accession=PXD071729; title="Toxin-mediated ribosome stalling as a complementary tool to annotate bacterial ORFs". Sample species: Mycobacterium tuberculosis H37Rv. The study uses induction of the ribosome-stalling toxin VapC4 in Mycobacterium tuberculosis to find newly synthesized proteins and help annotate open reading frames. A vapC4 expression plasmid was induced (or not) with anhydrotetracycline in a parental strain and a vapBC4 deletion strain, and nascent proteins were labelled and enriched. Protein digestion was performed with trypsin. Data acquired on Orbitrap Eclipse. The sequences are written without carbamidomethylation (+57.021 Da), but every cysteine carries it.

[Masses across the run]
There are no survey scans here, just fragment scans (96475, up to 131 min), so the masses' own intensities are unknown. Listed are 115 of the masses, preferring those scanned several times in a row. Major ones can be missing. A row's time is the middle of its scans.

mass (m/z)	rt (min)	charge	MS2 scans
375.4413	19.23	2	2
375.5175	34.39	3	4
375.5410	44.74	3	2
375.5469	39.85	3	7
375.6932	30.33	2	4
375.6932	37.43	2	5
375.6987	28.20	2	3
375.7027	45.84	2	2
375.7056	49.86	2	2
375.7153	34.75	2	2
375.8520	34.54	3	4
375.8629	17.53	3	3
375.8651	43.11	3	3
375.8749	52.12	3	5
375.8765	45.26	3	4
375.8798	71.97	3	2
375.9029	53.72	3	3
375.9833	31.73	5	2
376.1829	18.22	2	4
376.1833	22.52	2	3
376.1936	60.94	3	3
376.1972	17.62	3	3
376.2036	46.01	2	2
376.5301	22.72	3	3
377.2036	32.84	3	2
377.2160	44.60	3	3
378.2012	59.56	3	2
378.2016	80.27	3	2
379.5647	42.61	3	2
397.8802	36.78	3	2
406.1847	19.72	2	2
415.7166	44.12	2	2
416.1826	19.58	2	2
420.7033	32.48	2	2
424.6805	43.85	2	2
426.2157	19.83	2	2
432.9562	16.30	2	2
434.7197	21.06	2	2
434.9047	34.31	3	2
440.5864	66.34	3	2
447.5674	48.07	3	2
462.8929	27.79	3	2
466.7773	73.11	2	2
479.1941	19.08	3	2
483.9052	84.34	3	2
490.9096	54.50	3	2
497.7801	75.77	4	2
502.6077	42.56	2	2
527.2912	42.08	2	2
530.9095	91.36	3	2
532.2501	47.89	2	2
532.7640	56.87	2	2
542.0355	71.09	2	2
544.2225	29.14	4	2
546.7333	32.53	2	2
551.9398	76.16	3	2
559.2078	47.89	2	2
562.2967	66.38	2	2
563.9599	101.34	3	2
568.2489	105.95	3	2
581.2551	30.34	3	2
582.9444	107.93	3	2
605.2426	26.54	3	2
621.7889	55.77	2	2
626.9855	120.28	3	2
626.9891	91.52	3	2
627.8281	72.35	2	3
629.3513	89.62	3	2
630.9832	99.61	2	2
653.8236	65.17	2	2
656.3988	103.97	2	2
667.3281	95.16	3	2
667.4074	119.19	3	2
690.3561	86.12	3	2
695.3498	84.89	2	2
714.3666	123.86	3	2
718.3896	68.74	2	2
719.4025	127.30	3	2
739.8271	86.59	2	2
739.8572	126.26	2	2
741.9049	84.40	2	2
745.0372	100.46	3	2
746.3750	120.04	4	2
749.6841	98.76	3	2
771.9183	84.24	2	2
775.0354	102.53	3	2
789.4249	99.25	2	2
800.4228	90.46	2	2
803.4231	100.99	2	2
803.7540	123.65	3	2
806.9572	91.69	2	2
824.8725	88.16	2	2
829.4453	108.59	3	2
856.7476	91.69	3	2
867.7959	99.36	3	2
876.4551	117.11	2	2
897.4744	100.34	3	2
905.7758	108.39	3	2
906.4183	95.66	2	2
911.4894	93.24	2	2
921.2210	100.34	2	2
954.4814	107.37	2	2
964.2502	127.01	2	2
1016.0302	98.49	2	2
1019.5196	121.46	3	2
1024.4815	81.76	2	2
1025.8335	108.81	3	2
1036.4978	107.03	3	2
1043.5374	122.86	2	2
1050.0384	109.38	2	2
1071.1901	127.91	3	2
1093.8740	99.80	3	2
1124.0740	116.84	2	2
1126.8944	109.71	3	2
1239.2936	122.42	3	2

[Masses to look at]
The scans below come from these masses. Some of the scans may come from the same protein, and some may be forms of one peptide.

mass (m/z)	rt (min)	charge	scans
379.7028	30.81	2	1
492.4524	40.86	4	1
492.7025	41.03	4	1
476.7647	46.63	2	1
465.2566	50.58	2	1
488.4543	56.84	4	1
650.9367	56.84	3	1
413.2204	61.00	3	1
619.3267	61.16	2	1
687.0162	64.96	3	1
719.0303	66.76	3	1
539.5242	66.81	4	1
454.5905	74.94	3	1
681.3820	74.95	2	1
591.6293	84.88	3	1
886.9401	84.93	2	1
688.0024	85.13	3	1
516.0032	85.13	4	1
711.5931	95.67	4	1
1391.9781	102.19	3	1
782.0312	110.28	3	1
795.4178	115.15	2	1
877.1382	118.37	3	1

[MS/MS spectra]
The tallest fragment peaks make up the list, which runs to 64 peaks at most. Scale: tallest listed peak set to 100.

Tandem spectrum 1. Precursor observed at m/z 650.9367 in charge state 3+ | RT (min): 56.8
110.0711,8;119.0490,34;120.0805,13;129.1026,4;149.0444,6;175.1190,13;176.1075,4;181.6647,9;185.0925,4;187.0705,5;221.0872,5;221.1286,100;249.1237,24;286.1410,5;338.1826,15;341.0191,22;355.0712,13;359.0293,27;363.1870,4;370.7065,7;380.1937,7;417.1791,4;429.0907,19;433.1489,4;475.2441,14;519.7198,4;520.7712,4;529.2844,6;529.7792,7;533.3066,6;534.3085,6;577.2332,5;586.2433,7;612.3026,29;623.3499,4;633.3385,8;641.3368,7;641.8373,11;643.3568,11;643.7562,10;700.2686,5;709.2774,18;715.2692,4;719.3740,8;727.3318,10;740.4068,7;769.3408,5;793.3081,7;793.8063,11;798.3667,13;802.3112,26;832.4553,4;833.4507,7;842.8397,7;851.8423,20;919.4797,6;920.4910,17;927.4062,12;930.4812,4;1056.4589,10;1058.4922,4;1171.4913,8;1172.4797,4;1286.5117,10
Fragment annotation: 221.1286 (a2), 612.3026 (y4), 802.3112 (y13²⁺), 249.1237 (b2), 851.8423 (y14²⁺), 709.2774 (y11²⁺), 338.1826 (y2), 475.2441 (y3), 798.3667 (y6), 175.1190 (y1), 120.0805 (immonium F), 927.4062 (y7), 793.8063 (y13-NH3²⁺), 727.3318 (y5), 1286.5117 (y10), 1056.4589 (y8), 643.7562 (y10²⁺), 110.0711 (immonium H), 1171.4913 (y9), 842.8397 (y14-H2O²⁺), 793.3081 (y13-H2O²⁺), 586.2433 (y9²⁺), 187.0705 (int. GE), 286.1410 (int. VGE), 577.2332 (y9-H2O²⁺), 700.2686 (y11-H2O²⁺), 519.7198 (y8-H2O²⁺), 417.1791 (int. VGEM)
Plausible peptides:
1. TFVGEMDDEEADHHYR (confident)
Probably co-isolated: ELHSIADGLSTR/2 at m/z 649.84, with 380.1937 (b3), 533.3066 (y5), 719.3740 (y7), 832.4553 (y8)

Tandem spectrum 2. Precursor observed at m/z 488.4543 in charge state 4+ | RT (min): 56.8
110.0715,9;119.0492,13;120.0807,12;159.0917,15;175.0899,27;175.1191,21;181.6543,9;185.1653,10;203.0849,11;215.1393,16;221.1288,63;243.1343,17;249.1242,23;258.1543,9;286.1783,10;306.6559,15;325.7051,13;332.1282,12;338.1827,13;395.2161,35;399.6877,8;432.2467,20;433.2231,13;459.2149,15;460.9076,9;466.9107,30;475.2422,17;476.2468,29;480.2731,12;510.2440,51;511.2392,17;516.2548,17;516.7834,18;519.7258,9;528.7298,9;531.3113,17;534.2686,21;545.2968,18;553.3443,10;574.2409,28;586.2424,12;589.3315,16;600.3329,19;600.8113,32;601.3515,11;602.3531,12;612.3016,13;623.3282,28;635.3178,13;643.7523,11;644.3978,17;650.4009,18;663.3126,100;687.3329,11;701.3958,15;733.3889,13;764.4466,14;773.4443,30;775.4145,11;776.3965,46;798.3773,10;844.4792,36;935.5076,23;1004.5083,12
Same neutral mass as scan 1, at another charge and at about the same time. Recurring here: that scan's b2, y1, y2, y3, y4, y9²⁺ and y10²⁺.
Fragment annotation: 221.1288 (a2), 249.1242 (b2), 175.1191 (y1), 475.2422 (y3), 306.6559 (y4²⁺), 612.3016 (y4), 338.1827 (y2), 120.0807 (immonium F), 586.2424 (y9²⁺), 643.7523 (y10²⁺), 528.7298 (y8²⁺), 110.0715 (immonium H), 519.7258 (y8-H2O²⁺), 399.6877 (y6²⁺)
Plausible peptides:
1. TFVGEMDDEEADHHYR (confident)
Probably co-isolated: RFETELLDHM(ox)R/3 at m/z 488.24, with 433.2231 (b3), 459.2149 (y3), 534.2686 (b4), 574.2409 (y4), 663.3126 (b5), 776.3965 (b6), 1004.5083 (b8)

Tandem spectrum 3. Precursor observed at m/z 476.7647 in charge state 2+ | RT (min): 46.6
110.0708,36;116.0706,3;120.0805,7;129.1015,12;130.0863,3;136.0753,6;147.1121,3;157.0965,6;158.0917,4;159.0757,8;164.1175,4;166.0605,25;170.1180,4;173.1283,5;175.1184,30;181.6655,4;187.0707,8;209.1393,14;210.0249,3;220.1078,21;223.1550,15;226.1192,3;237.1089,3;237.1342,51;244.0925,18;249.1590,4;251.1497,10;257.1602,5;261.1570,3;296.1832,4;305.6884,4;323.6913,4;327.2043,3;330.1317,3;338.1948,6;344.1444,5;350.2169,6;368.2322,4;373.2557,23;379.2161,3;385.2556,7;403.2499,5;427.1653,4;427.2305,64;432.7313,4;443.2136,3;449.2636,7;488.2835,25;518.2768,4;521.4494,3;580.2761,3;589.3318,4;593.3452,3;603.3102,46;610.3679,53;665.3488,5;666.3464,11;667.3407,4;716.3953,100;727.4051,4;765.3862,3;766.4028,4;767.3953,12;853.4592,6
Fragment annotation: 716.3953 (y6), 427.2305 (y7²⁺), 237.1342 (b2), 603.3102 (y5), 110.0708 (immonium H), 175.1184 (y1), 488.2835 (y4), 373.2557 (y3), 223.1550 (int. HI-CO), 209.1393 (a2), 251.1497 (int. HI), 350.2169 (b3), 853.4592 (y7), 257.1602 (y2-NH3), 344.1444 (int. IDD), 158.0917 (y1-NH3), 580.2761 (b5), 330.1317 (int. DDV), 443.2136 (int. IDDV)
Plausible peptides:
1. VHIDDVVR (confident)

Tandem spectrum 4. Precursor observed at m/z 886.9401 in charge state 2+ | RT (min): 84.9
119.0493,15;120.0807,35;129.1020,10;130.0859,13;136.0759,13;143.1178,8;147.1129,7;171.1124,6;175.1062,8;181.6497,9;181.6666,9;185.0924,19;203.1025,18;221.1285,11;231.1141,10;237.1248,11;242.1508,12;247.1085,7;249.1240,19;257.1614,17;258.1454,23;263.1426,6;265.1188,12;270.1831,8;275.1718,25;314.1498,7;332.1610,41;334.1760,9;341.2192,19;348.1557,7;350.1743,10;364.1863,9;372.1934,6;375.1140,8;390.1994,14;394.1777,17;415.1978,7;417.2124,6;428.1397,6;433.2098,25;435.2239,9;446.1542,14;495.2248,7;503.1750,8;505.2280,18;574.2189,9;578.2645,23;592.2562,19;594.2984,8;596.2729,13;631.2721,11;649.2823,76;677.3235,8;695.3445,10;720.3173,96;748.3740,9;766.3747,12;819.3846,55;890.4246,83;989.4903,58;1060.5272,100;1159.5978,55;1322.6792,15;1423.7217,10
Fragment annotation: 1060.5272 (y11), 720.3173 (y7), 890.4246 (y9), 649.2823 (y6), 989.4903 (y10), 1159.5978 (y12), 819.3846 (y8), 332.1610 (b3-H2O), 120.0807 (immonium F), 433.2098 (b4-H2O), 275.1718 (y2), 258.1454 (y2-NH3), 249.1240 (int. TF), 341.2192 (int. VAVA), 592.2562 (y5), 185.0924 (b2-H2O), 203.1025 (b2), 505.2280 (y4), 257.1614 (y2-H2O), 446.1542 (int. SDDQ), 390.1994 (y3), 596.2729 (b5-H2O), 136.0759 (immonium Y), 130.0859 (y1-NH3), 265.1188 (int. TY), 242.1508 (int. AVA), 766.3747 (b7-H2O), 237.1248 (int. TY-CO), 631.2721 (y6-H2O), 221.1285 (int. TF-CO), 350.1743 (b3), 129.1020 (y1-H2O), 1423.7217 (y14), 695.3445 (b6-H2O), 231.1141 (int. TF-H2O), 435.2239 (int. TYVA), 364.1863 (int. TYV), 334.1760 (int. YVA), 270.1831 (int. VAV), 175.1062 (a2), 143.1178 (int. VA-CO), 375.1140 (int. GSDD), 247.1085 (int. TY-H2O), 147.1129 (y1), 171.1124 (int. VA), 372.1934 (y3-H2O)
Plausible peptides:
1. TTFTYVAVAVAGSDDQK (confident)

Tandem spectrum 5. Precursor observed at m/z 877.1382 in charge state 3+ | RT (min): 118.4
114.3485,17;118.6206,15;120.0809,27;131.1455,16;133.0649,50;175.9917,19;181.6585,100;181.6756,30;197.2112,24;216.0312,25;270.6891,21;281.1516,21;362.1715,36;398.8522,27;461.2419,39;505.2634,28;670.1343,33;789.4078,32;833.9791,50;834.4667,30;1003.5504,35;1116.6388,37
Fragment annotation: 833.9791 (y17²⁺), 461.2419 (b4), 1116.6388 (y11), 362.1715 (b3), 1003.5504 (y10), 789.4078 (y8), 505.2634 (y5), 120.0809 (immonium F)
Plausible peptides:
1. FDVVIIDCPPSLGVLTLNGLTAADK via the M+1 peak (fairly confident)

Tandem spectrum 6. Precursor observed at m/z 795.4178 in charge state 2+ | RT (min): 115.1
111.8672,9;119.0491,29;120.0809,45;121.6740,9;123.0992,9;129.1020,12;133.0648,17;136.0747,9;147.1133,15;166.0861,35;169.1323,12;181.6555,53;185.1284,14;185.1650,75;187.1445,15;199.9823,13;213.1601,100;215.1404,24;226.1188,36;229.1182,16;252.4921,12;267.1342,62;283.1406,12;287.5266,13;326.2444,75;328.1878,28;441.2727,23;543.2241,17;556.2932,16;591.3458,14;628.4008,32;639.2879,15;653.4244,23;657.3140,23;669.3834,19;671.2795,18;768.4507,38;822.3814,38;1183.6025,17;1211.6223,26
Fragment annotation: 213.1601 (b2), 326.2444 (b3), 185.1650 (a2), 267.1342 (y2), 120.0809 (immonium F), 768.4507 (b7), 822.3814 (y7), 226.1188 (int. PQ), 166.0861 (y1), 328.1878 (int. LVD), 215.1404 (int. LT), 653.4244 (b6), 441.2727 (int. LLVD), 229.1182 (int. DL), 187.1445 (int. LT-CO), 283.1406 (int. PQG)
Plausible peptides:
1. VLLVDLDPQGCLTF (fairly confident)

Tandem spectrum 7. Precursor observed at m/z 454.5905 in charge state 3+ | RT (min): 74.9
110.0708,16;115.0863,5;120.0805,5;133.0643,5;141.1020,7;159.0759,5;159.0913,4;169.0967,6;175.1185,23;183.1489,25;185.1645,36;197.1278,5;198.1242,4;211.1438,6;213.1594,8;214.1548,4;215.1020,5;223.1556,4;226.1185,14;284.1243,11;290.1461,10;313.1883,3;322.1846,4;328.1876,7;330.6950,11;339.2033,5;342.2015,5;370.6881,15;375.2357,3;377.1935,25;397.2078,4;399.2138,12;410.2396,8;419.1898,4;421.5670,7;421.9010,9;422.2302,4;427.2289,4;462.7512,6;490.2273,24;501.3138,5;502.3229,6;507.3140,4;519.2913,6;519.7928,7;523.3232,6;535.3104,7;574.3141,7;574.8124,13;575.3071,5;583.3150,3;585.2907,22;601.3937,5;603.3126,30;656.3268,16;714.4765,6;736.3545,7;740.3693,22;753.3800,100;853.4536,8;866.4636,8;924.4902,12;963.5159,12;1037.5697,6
Fragment annotation: 603.3126 (y5), 490.2273 (y4), 175.1185 (y1), 740.3693 (y6), 585.2907 (y5-H2O), 110.0708 (immonium H), 370.6881 (y6²⁺), 574.8124 (y10-NH3²⁺), 924.4902 (y8), 290.1461 (y2), 421.9010 (y11³⁺ 13C), 853.4536 (y7), 410.2396 (int. PQLA), 574.3141 (y10-H2O²⁺), 421.5670 (y11³⁺), 519.7928 (y9²⁺ 13C), 519.2913 (y9²⁺), 462.7512 (y8²⁺), 523.3232 (int. PQLAI), 1037.5697 (y9), 339.2033 (int. PQL), 197.1278 (b2), 427.2289 (y7²⁺), 419.1898 (y3), 583.3150 (y10²⁺), 313.1883 (int. QLA)
Plausible peptides:
1. VPQLAIHLAEDR (confident)
Probably co-isolated: LVDAPLPAWSHR/3 at m/z 454.58, with 213.1594 (b2), 328.1876 (b3), 656.3268 (y5), 753.3800 (y6), 866.4636 (y7), 963.5159 (y8)

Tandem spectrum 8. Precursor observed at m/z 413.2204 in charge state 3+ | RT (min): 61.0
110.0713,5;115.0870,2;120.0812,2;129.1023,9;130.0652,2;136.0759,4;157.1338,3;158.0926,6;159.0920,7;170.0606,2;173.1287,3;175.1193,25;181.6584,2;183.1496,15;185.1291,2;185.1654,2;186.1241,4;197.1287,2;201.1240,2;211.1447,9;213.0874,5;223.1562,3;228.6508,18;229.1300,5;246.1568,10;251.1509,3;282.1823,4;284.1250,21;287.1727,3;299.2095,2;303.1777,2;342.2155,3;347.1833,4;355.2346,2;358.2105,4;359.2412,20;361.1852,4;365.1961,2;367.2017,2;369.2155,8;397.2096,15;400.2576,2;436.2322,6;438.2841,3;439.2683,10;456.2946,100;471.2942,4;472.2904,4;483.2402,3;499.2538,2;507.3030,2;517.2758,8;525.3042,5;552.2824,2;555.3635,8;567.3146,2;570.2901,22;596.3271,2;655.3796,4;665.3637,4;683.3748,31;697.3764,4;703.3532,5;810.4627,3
Fragment annotation: 175.1193 (y1), 517.2758 (y5), 159.0920 (immonium W), 158.0926 (y1-NH3), 436.2322 (b4), 110.0713 (immonium H), 703.3532 (y6), 361.1852 (y3), 347.1833 (b3-H2O), 223.1562 (a2), 251.1509 (b2), 365.1961 (b3)
Plausible peptides:
1. HINAVWGVGER (confident)

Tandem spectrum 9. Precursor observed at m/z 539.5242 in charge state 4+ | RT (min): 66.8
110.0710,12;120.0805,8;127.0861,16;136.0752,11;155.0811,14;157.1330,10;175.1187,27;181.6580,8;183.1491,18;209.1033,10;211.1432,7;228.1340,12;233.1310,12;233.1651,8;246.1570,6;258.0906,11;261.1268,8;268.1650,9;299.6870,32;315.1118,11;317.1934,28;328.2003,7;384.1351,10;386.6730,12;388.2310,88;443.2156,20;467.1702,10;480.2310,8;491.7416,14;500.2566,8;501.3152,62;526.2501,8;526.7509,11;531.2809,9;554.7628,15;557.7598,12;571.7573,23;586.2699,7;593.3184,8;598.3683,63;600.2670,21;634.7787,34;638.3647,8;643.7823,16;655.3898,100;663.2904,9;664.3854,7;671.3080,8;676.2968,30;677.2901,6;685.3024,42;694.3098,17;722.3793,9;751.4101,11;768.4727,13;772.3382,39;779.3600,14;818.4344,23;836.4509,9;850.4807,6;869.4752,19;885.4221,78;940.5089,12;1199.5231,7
Fragment annotation: 655.3898 (y7), 388.2310 (y4), 885.4221 (b7), 598.3683 (y6), 501.3152 (y5), 685.3024 (b12-H2O²⁺), 772.3382 (b6), 634.7787 (b11-H2O²⁺), 299.6870 (y6²⁺), 317.1934 (y3), 175.1187 (y1), 571.7573 (b9²⁺), 600.2670 (b10²⁺), 443.2156 (b7²⁺), 183.1491 (int. LP-CO), 694.3098 (b12²⁺), 127.0861 (int. GP-CO), 643.7823 (b11²⁺), 155.0811 (int. GP), 779.3600 (b14²⁺), 491.7416 (b8²⁺), 768.4727 (y8), 110.0710 (immonium H), 386.6730 (b6²⁺), 136.0752 (immonium Y), 315.1118 (int. PCG), 258.0906 (int. PC), 268.1650 (int. IGP), 480.2310 (int. HRAD), 638.3647 (y7-NH3), 211.1432 (int. LP), 1199.5231 (b10), 586.2699 (b4), 328.2003 (y7²⁺), 246.1570 (y2)
Plausible peptides:
1. YEHRADLPCGSTIGPLAAAR (confident)

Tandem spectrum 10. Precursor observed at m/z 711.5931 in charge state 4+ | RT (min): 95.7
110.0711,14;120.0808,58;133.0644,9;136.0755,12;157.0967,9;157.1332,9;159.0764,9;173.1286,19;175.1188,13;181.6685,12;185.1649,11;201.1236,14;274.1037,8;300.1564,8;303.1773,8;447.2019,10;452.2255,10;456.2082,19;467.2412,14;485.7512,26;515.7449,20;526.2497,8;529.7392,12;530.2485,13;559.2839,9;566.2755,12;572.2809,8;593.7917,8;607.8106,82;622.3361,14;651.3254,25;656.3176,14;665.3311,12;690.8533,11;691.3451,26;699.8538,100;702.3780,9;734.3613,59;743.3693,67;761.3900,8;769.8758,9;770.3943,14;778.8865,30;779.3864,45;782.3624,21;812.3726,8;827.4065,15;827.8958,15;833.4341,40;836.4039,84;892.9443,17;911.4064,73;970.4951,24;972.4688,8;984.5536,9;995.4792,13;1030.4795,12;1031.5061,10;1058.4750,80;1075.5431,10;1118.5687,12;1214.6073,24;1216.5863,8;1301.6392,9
Fragment annotation: 699.8538 (y13²⁺), 836.4039 (y16²⁺), 607.8106 (y11²⁺), 1058.4750 (b10), 911.4064 (b9), 743.3693 (y14²⁺), 734.3613 (y7), 120.0808 (immonium F), 779.3864 (y15²⁺ 13C), 833.4341 (y8), 778.8865 (y15²⁺), 485.7512 (y9²⁺), 691.3451 (y13-NH3²⁺), 651.3254 (y12²⁺), 970.4951 (y9), 1214.6073 (y11), 782.3624 (b8), 456.2082 (b9²⁺), 173.1286 (int. TV-CO), 892.9443 (y17²⁺), 827.4065 (y16-H2O²⁺), 827.8958 (y16-NH3²⁺), 110.0711 (immonium H), 622.3361 (b7), 201.1236 (int. TV), 175.1188 (y1), 566.2755 (int. PSPFH), 1030.4795 (a10), 529.7392 (b10²⁺), 690.8533 (y13-H2O²⁺), 447.2019 (b9-H2O²⁺), 452.2255 (b5), 1301.6392 (y12), 769.8758 (y15-H2O²⁺), 159.0764 (int. AS), 559.2839 (y10²⁺), 274.1037 (int. DAS), 303.1773 (y3), 300.1564 (int. IDA)
Plausible peptides:
1. AATAHGLCEFIDASPSPFHVCATVAGR via the M+1 peak (confident)

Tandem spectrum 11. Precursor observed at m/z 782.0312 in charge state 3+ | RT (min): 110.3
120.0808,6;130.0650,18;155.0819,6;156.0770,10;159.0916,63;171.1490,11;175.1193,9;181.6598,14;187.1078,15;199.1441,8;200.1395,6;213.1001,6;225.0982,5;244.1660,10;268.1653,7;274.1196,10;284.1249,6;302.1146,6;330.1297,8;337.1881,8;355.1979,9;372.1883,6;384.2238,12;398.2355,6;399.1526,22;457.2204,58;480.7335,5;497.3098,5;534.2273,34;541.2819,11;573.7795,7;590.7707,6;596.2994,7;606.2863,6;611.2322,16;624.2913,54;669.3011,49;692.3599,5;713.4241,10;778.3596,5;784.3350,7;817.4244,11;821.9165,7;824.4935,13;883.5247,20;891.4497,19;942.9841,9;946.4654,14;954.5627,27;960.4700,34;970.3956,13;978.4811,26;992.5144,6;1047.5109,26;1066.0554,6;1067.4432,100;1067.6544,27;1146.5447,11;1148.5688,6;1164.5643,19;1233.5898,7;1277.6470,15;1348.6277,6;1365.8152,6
Fragment annotation: 1067.4432 (y10), 159.0916 (immonium W), 457.2204 (y4), 624.2913 (b6), 669.3011 (y6), 534.2273 (y10²⁺), 960.4700 (b10-H2O), 978.4811 (b10), 399.1526 (int. PGED), 1164.5643 (b11), 891.4497 (b9), 611.2322 (int. PGEDPD), 1277.6470 (b12), 970.3956 (y9), 541.2819 (int. PGLSW), 1146.5447 (b11-H2O), 156.0770 (y1), 274.1196 (int. SW), 355.1979 (int. PGLS), 784.3350 (y7), 596.2994 (a6), 573.7795 (b11-H2O²⁺), 268.1653 (int. PGL), 590.7707 (y11²⁺), 606.2863 (b6-H2O), 213.1001 (y2), 284.1249 (int. PGE), 155.0819 (int. PG), 120.0808 (immonium F), 225.0982 (b2), 480.7335 (b10-H2O²⁺), 778.3596 (b8)
Plausible peptides:
1. SHGWGVPGLSWLPGEDPDPFGH (confident)
Probably co-isolated: VVANILAGLGVIAEPK/2 at m/z 782.48, with 199.1441 (b2), 244.1660 (y2), 384.2238 (b4), 497.3098 (b5), 713.4241 (y7), 883.5247 (y9), 954.5627 (y10), 1067.6544 (y11), 1365.8152 (y14)

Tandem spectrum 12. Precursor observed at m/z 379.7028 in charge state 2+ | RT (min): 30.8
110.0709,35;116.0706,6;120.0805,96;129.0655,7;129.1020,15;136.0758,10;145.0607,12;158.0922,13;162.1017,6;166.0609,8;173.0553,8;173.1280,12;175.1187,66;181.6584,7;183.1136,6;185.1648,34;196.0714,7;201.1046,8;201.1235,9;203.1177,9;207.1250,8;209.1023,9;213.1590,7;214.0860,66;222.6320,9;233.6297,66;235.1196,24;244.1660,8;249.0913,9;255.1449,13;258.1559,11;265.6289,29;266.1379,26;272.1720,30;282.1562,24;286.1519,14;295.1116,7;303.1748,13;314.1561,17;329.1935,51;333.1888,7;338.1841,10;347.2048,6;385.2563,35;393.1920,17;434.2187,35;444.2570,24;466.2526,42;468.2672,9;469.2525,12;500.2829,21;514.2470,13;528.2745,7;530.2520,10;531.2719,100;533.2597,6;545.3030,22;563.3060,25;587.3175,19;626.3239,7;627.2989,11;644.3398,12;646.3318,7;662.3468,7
Fragment annotation: 531.2719 (y4), 175.1187 (y1), 434.2187 (y3), 266.1379 (y4²⁺), 286.1519 (y2-NH3), 514.2470 (y4-NH3), 158.0922 (y1-NH3), 303.1748 (y2), 129.0655 (b2)
Plausible peptides:
1. AGVPMQR (confident)

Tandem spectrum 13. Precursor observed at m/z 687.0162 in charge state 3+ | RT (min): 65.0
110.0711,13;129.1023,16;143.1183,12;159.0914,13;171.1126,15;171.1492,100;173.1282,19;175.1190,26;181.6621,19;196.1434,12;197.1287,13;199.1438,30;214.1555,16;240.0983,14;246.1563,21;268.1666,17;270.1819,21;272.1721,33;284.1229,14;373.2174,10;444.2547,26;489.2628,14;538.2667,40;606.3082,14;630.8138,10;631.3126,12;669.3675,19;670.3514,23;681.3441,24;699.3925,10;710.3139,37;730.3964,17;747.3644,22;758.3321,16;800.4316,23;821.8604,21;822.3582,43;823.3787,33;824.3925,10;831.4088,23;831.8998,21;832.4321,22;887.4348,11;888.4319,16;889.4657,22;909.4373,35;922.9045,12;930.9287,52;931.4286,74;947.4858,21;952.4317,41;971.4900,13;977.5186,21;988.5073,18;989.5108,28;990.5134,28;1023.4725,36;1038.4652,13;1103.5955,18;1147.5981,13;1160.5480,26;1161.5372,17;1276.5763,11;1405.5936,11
Fragment annotation: none
Plausible peptides: unidentified

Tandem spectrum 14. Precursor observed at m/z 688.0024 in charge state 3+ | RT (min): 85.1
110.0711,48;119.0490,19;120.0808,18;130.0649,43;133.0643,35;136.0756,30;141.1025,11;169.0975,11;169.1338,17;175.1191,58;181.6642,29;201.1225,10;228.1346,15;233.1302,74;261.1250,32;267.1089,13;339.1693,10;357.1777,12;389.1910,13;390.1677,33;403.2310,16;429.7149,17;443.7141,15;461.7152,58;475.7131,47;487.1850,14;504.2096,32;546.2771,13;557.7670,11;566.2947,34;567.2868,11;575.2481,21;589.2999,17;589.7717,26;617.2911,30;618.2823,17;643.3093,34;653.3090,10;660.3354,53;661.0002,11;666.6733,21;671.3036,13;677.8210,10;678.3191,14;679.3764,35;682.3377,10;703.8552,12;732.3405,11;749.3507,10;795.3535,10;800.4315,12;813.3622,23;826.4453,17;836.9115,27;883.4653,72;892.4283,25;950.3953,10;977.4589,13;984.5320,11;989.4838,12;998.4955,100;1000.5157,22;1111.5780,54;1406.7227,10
Fragment annotation: 998.4955 (y8), 233.1302 (a2), 883.4653 (y7), 175.1191 (y1), 1111.5780 (y9), 110.0711 (immonium H), 475.7131 (b8²⁺), 679.3764 (y5), 566.2947 (y4), 261.1250 (b2), 136.0756 (immonium Y), 836.9115 (y14²⁺), 589.7717 (b10²⁺), 892.4283 (y15-NH3²⁺), 813.3622 (b7), 120.0808 (immonium F), 618.2823 (b11²⁺), 826.4453 (y6), 403.2310 (y3), 267.1089 (int. HE), 389.1910 (b3), 703.8552 (y12²⁺), 795.3535 (b7-H2O), 1406.7227 (y12)
Plausible peptides:
1. M(ox)LQHETGHLDGFLYLDR via the M+1 peak (confident)

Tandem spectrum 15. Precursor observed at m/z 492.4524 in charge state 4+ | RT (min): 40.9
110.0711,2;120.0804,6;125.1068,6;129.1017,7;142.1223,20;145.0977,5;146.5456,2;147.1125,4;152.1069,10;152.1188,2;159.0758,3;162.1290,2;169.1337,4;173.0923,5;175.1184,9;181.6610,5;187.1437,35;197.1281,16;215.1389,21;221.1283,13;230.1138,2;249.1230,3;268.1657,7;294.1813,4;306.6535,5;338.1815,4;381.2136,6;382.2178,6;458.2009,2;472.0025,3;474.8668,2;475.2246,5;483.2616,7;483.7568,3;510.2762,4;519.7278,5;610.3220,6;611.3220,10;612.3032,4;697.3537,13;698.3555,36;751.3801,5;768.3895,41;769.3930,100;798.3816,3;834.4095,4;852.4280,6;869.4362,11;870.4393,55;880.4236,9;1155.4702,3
Compared with scan 1, this peptide measures about 15.99 Da heavier. Shared peaks include scan 1's b2, y1, y2 and y4.
Fragment annotation: 221.1283 (a2), 175.1184 (y1), 120.0804 (immonium F), 519.7278 (y8-H2O²⁺), 306.6535 (y4²⁺), 612.3032 (y4), 338.1815 (y2), 249.1230 (b2), 110.0711 (immonium H)
Plausible peptides:
1. TFVGEM(ox)DDEEADHHYR (fairly confident)
Probably co-isolated: LTASTQSFK/2 at m/z 491.76, with 147.1125 (y1), 215.1389 (b2), 294.1813 (y2), 381.2136 (y3), 610.3220 (y5), 697.3537 (y6), 768.3895 (y7), 869.4362 (y8)

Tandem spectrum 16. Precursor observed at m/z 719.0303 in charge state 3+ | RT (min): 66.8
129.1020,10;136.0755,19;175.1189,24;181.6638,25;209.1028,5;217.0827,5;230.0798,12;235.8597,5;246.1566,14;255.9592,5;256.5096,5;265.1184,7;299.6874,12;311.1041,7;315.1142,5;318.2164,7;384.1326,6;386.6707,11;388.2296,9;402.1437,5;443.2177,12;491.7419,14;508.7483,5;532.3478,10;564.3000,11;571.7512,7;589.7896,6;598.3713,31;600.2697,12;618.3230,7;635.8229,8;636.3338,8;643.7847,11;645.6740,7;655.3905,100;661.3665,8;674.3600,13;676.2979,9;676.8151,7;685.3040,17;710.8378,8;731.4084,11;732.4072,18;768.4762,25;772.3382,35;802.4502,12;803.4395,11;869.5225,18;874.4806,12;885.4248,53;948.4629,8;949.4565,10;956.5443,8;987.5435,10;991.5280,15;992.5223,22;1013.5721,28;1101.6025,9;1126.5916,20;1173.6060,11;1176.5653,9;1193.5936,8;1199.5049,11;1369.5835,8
The same neutral mass as scan 9, at another charge and at about the same time. The peaks in common include scan 9's b11²⁺, y1, y2, y4, y6, y6²⁺, y7 and y8.
Fragment annotation: 655.3905 (y7), 885.4248 (b7), 772.3382 (b6), 598.3713 (y6), 1013.5721 (y11), 768.4762 (y8), 175.1189 (y1), 136.0755 (immonium Y), 869.5225 (y9), 685.3040 (b12-H2O²⁺), 491.7419 (b8²⁺), 246.1566 (y2), 600.2697 (b10²⁺), 299.6874 (y6²⁺), 443.2177 (b7²⁺), 643.7847 (b11²⁺), 1173.6060 (y12), 386.6707 (b6²⁺), 388.2296 (y4), 635.8229 (y13²⁺), 956.5443 (y10), 1369.5835 (b12-H2O), 571.7512 (b9²⁺), 265.1184 (a2), 315.1142 (int. PCG), 402.1437 (int. PCGS)
Plausible peptides:
1. YEHRADLPCGSTIGPLAAAR (confident)

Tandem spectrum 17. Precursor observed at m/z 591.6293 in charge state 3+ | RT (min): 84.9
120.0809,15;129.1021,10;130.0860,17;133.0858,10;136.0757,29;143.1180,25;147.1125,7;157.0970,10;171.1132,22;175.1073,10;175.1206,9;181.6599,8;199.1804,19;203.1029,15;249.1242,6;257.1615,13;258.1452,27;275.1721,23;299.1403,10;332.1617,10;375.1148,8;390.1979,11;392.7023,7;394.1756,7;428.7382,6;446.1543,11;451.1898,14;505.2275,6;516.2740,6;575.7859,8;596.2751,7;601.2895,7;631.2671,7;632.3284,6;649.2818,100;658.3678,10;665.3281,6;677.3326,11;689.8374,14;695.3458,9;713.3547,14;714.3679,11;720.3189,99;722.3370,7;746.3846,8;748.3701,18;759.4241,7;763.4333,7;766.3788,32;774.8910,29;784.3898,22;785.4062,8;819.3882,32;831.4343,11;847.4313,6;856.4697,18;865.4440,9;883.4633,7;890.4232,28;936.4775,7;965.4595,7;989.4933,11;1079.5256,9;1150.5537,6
The same neutral mass as scan 4, at another charge and at about the same time. The peaks in common include that scan's y2, y3, y4, y6, y7, y8, y9 and y10.
Fragment annotation: 649.2818 (y6), 720.3189 (y7), 766.3788 (b7-H2O), 819.3882 (y8), 136.0757 (immonium Y), 890.4232 (y9), 258.1452 (y2-NH3), 143.1180 (int. VA-CO), 275.1721 (y2), 171.1132 (int. VA), 784.3898 (b7), 130.0860 (y1-NH3), 120.0809 (immonium F), 203.1029 (b2), 713.3547 (b6), 257.1615 (y2-H2O), 446.1543 (int. SDDQ), 989.4933 (y10), 390.1979 (y3), 332.1617 (b3-H2O), 175.1073 (a2), 129.1021 (y1-H2O), 865.4440 (b8-H2O), 695.3458 (b6-H2O), 375.1148 (int. GSDD), 596.2751 (b5-H2O), 883.4633 (b8), 147.1125 (y1), 936.4775 (b9-H2O), 631.2671 (y6-H2O), 505.2275 (y4), 249.1242 (int. TF)
Plausible peptides:
1. TTFTYVAVAVAGSDDQK (confident)

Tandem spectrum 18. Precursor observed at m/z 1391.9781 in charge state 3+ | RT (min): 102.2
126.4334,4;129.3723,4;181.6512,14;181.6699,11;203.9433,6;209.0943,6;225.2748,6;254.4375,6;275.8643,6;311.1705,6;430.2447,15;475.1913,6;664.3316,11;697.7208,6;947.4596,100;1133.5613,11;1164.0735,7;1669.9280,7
Fragment annotation: 947.4596 (y9), 430.2447 (y4), 1133.5613 (y11), 664.3316 (y6), 311.1705 (int. NPV)
Plausible peptides:
1. GVVINPVLETSEIPETM(ox)PDPDTDDEGCLSVPGESFPTGR via the M+1 peak (tentative)

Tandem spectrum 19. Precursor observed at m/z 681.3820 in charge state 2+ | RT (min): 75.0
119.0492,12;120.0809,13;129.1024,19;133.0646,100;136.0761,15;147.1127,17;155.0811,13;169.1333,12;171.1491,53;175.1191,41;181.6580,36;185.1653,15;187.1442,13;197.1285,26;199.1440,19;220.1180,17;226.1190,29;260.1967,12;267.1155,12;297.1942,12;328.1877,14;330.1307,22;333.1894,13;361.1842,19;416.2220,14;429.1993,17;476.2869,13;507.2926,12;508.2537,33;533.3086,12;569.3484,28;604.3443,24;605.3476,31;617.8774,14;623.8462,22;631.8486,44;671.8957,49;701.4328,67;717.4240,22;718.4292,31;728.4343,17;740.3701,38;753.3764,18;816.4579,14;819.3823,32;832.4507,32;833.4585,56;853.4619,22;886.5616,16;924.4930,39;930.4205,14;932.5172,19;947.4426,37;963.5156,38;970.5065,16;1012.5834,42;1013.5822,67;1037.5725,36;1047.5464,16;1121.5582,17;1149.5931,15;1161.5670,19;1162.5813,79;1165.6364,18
Same neutral mass as scan 7, in a different charge state and at about the same time. Recurring here: that scan's b2, y1, y6, y7, y8 and y9.
Fragment annotation: 631.8486 (y11²⁺), 175.1191 (y1), 924.4930 (y8), 740.3701 (y6), 1037.5725 (y9), 197.1285 (b2), 853.4619 (y7), 1165.6364 (y10), 297.1942 (a3), 169.1333 (a2)
Plausible peptides:
1. VPQLAIHLAEDR (confident)
Probably co-isolated: VVDDVDLASISAR/2 at m/z 680.36, with 199.1440 (b2), 333.1894 (y3), 429.1993 (b4), 533.3086 (y5), 604.3443 (y6), 717.4240 (y7), 832.4507 (y8)

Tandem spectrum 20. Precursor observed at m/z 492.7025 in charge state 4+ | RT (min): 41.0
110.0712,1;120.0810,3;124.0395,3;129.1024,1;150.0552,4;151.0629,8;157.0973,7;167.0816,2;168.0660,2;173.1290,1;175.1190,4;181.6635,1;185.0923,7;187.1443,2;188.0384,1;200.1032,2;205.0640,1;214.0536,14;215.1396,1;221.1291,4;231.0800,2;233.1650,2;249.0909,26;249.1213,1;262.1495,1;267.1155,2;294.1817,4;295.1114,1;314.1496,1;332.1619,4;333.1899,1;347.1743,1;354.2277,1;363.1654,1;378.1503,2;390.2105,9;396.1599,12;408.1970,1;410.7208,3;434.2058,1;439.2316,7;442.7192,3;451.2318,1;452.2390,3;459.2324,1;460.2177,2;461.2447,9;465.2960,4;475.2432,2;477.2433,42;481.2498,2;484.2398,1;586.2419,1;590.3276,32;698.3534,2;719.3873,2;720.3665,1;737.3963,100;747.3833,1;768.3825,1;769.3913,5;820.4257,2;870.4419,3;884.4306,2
Fragment annotation: none
Plausible peptides: none found

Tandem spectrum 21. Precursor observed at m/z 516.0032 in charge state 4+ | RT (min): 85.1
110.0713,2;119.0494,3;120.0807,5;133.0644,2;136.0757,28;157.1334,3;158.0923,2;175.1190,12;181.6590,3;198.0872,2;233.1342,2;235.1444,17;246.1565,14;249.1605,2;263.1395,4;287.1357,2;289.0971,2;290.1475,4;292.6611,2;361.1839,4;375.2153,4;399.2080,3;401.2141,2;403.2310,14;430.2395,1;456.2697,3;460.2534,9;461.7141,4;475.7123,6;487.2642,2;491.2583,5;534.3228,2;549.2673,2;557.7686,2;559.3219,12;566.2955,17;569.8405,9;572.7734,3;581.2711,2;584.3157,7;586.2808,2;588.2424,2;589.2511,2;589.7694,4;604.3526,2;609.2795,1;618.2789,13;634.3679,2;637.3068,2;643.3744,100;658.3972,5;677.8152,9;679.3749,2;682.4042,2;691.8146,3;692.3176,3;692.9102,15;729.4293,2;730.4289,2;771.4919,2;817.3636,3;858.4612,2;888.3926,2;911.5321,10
Fragment annotation: 136.0757 (immonium Y), 566.2955 (y4), 403.2310 (y3), 618.2789 (b11²⁺), 175.1190 (y1), 475.7123 (b8²⁺), 120.0807 (immonium F), 290.1475 (y2), 589.7694 (b10²⁺), 692.3176 (b12²⁺ 13C), 691.8146 (b12²⁺), 679.3749 (y5), 158.0923 (y1-NH3), 549.2673 (y4-NH3), 233.1342 (a2), 110.0713 (immonium H), 609.2795 (b11-H2O²⁺)
Plausible peptides:
1. M(ox)LQHETGHLDGFLYLDR (confident)
Probably co-isolated: ALDCGAVEAVVVDAR/3 at m/z 515.60, with 246.1565 (y2), 361.1839 (y3), 460.2534 (y4), 559.3219 (y5), 588.2424 (b6), 729.4293 (y7)

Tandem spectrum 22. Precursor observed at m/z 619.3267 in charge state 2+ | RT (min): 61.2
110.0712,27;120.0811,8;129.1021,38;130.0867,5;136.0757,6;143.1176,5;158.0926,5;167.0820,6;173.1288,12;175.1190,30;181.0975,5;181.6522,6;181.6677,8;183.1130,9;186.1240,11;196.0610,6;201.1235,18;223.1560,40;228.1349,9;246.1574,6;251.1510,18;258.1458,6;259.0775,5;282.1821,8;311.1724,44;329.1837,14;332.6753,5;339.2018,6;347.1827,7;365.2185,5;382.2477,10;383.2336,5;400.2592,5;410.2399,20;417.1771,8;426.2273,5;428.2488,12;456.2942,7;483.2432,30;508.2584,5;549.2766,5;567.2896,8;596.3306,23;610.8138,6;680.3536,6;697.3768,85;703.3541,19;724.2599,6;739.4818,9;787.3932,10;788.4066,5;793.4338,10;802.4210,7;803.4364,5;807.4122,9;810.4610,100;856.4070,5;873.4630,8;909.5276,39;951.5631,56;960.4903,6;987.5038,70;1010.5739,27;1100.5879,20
The same neutral mass as scan 8, at another charge and at about the same time. Recurring here: scan 8's b2, y1 and y6.
Fragment annotation: 987.5038 (y9), 223.1560 (a2), 175.1190 (y1), 110.0712 (immonium H), 1100.5879 (y10), 703.3541 (y6), 251.1510 (b2), 873.4630 (y8), 347.1827 (b3-H2O), 802.4210 (y7), 610.8138 (p-NH3²⁺), 158.0926 (y1-NH3)
Plausible peptides:
1. HINAVWGVGER (confident)
Probably co-isolated: AGVTVITLGNHR/2 at m/z 619.36, with 228.1349 (b3), 329.1837 (b4), 428.2488 (b5), 483.2432 (y4), 596.3306 (y5), 697.3768 (y6), 810.4610 (y7), 909.5276 (y8), 1010.5739 (y9)

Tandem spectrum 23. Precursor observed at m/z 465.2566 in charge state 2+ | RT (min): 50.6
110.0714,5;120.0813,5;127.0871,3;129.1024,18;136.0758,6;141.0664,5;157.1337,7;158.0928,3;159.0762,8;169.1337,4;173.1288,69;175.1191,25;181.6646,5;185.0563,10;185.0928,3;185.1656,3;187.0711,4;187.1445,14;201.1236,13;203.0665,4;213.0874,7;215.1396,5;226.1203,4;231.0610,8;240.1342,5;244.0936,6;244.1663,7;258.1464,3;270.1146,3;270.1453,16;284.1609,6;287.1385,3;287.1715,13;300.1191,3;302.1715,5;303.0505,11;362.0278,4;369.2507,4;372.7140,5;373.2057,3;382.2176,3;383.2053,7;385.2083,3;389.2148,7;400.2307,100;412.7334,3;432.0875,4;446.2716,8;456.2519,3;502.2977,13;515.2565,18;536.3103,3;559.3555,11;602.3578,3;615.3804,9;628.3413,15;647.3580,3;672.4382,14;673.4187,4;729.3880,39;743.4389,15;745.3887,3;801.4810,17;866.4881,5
Fragment annotation: 400.2307 (y3), 173.1288 (a2), 729.3880 (y6), 175.1191 (y1), 515.2565 (y4), 628.3413 (y5), 187.1445 (int. LT-CO), 201.1236 (b2), 213.0874 (int. DP), 383.2053 (y3-NH3), 284.1609 (b3-H2O), 302.1715 (b3), 215.1396 (int. LT), 226.1203 (int. PQ), 158.0928 (y1-NH3), 382.2176 (y3-H2O), 456.2519 (p-H2O²⁺), 412.7334 (y7-H2O²⁺), 185.0928 (int. DP-CO)
Plausible peptides:
1. SLTLDPQR (confident)
Probably co-isolated: KEILGLTR/2 at m/z 465.29, with 258.1464 (b2), 446.2716 (y4), 559.3555 (y5), 672.4382 (y6), 801.4810 (y7)

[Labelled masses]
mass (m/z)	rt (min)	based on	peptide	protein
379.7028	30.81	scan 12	AGVPMQR	apeB (or a close relative)
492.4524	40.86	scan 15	TFVGEM(ox)DDEEADHHYR	ER-bound oxygenase mpaB/mpaB'/Rubber oxygenase catalytic domain-containing protein (O53682)
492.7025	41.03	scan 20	unknown	-
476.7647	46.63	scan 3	VHIDDVVR	ER-bound oxygenase mpaB/mpaB'/Rubber oxygenase catalytic domain-containing protein (O53682)
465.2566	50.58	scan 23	SLTLDPQR	apeB
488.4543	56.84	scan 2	TFVGEMDDEEADHHYR	ER-bound oxygenase mpaB/mpaB'/Rubber oxygenase catalytic domain-containing protein (O53682)
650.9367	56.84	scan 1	TFVGEMDDEEADHHYR	ER-bound oxygenase mpaB/mpaB'/Rubber oxygenase catalytic domain-containing protein (O53682)
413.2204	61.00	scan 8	HINAVWGVGER	apeB
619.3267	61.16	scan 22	HINAVWGVGER	apeB
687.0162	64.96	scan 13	unknown	-
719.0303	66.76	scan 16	YEHRADLPCGSTIGPLAAAR	apeB
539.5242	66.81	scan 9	YEHRADLPCGSTIGPLAAAR	apeB
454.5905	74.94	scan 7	VPQLAIHLAEDR	apeB
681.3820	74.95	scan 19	VPQLAIHLAEDR	apeB
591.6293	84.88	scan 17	TTFTYVAVAVAGSDDQK	ER-bound oxygenase mpaB/mpaB'/Rubber oxygenase catalytic domain-containing protein (O53682)
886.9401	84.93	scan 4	TTFTYVAVAVAGSDDQK	ER-bound oxygenase mpaB/mpaB'/Rubber oxygenase catalytic domain-containing protein (O53682)
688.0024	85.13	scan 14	M(ox)LQHETGHLDGFLYLDR via the M+1 peak	def
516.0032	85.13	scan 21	M(ox)LQHETGHLDGFLYLDR	def
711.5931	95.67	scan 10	AATAHGLCEFIDASPSPFHVCATVAGR via the M+1 peak	apeB
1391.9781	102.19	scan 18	GVVINPVLETSEIPETM(ox)PDPDTDDEGCLSVPGESFPTGR via the M+1 peak (uncertain)	def, if the peptide is right
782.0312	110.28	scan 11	SHGWGVPGLSWLPGEDPDPFGH	def
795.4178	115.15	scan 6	VLLVDLDPQGCLTF	Possible SOJ/para-related protein (O05853)
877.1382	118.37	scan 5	FDVVIIDCPPSLGVLTLNGLTAADK via the M+1 peak	Possible SOJ/para-related protein (O05853)

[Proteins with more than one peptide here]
- Scans 1, 2, 3, 4, 15 and 17: 3 peptides of ER-bound oxygenase mpaB/mpaB'/Rubber oxygenase catalytic domain-containing protein (Rv0276, O53682). These scans cover residues 88-104, 153-168 and 202-209 of its 306 residues.
- Scans 5 and 6: 2 peptides of Possible SOJ/para-related protein (Rv3213c, O05853). These scans cover residues 36-49 and 120-144 of its 266 residues.
- Scans 7, 8, 9, 10, 12, 16, 19, 22 and 23: 6 peptides of Probable M18 family aminopeptidase 2 (apeB, P9WHT1). These scans cover residues 2-28, 147-158, 160-178 and 362-388 of its 433 residues. 1 of the peptides could also come from a close relative.
- Scans 11, 14 and 21: 2 peptides of Peptide deformylase (def, P9WIJ3). These scans cover residues 145-161 and 176-197 of its 197 residues. Scan 18 may belong here too.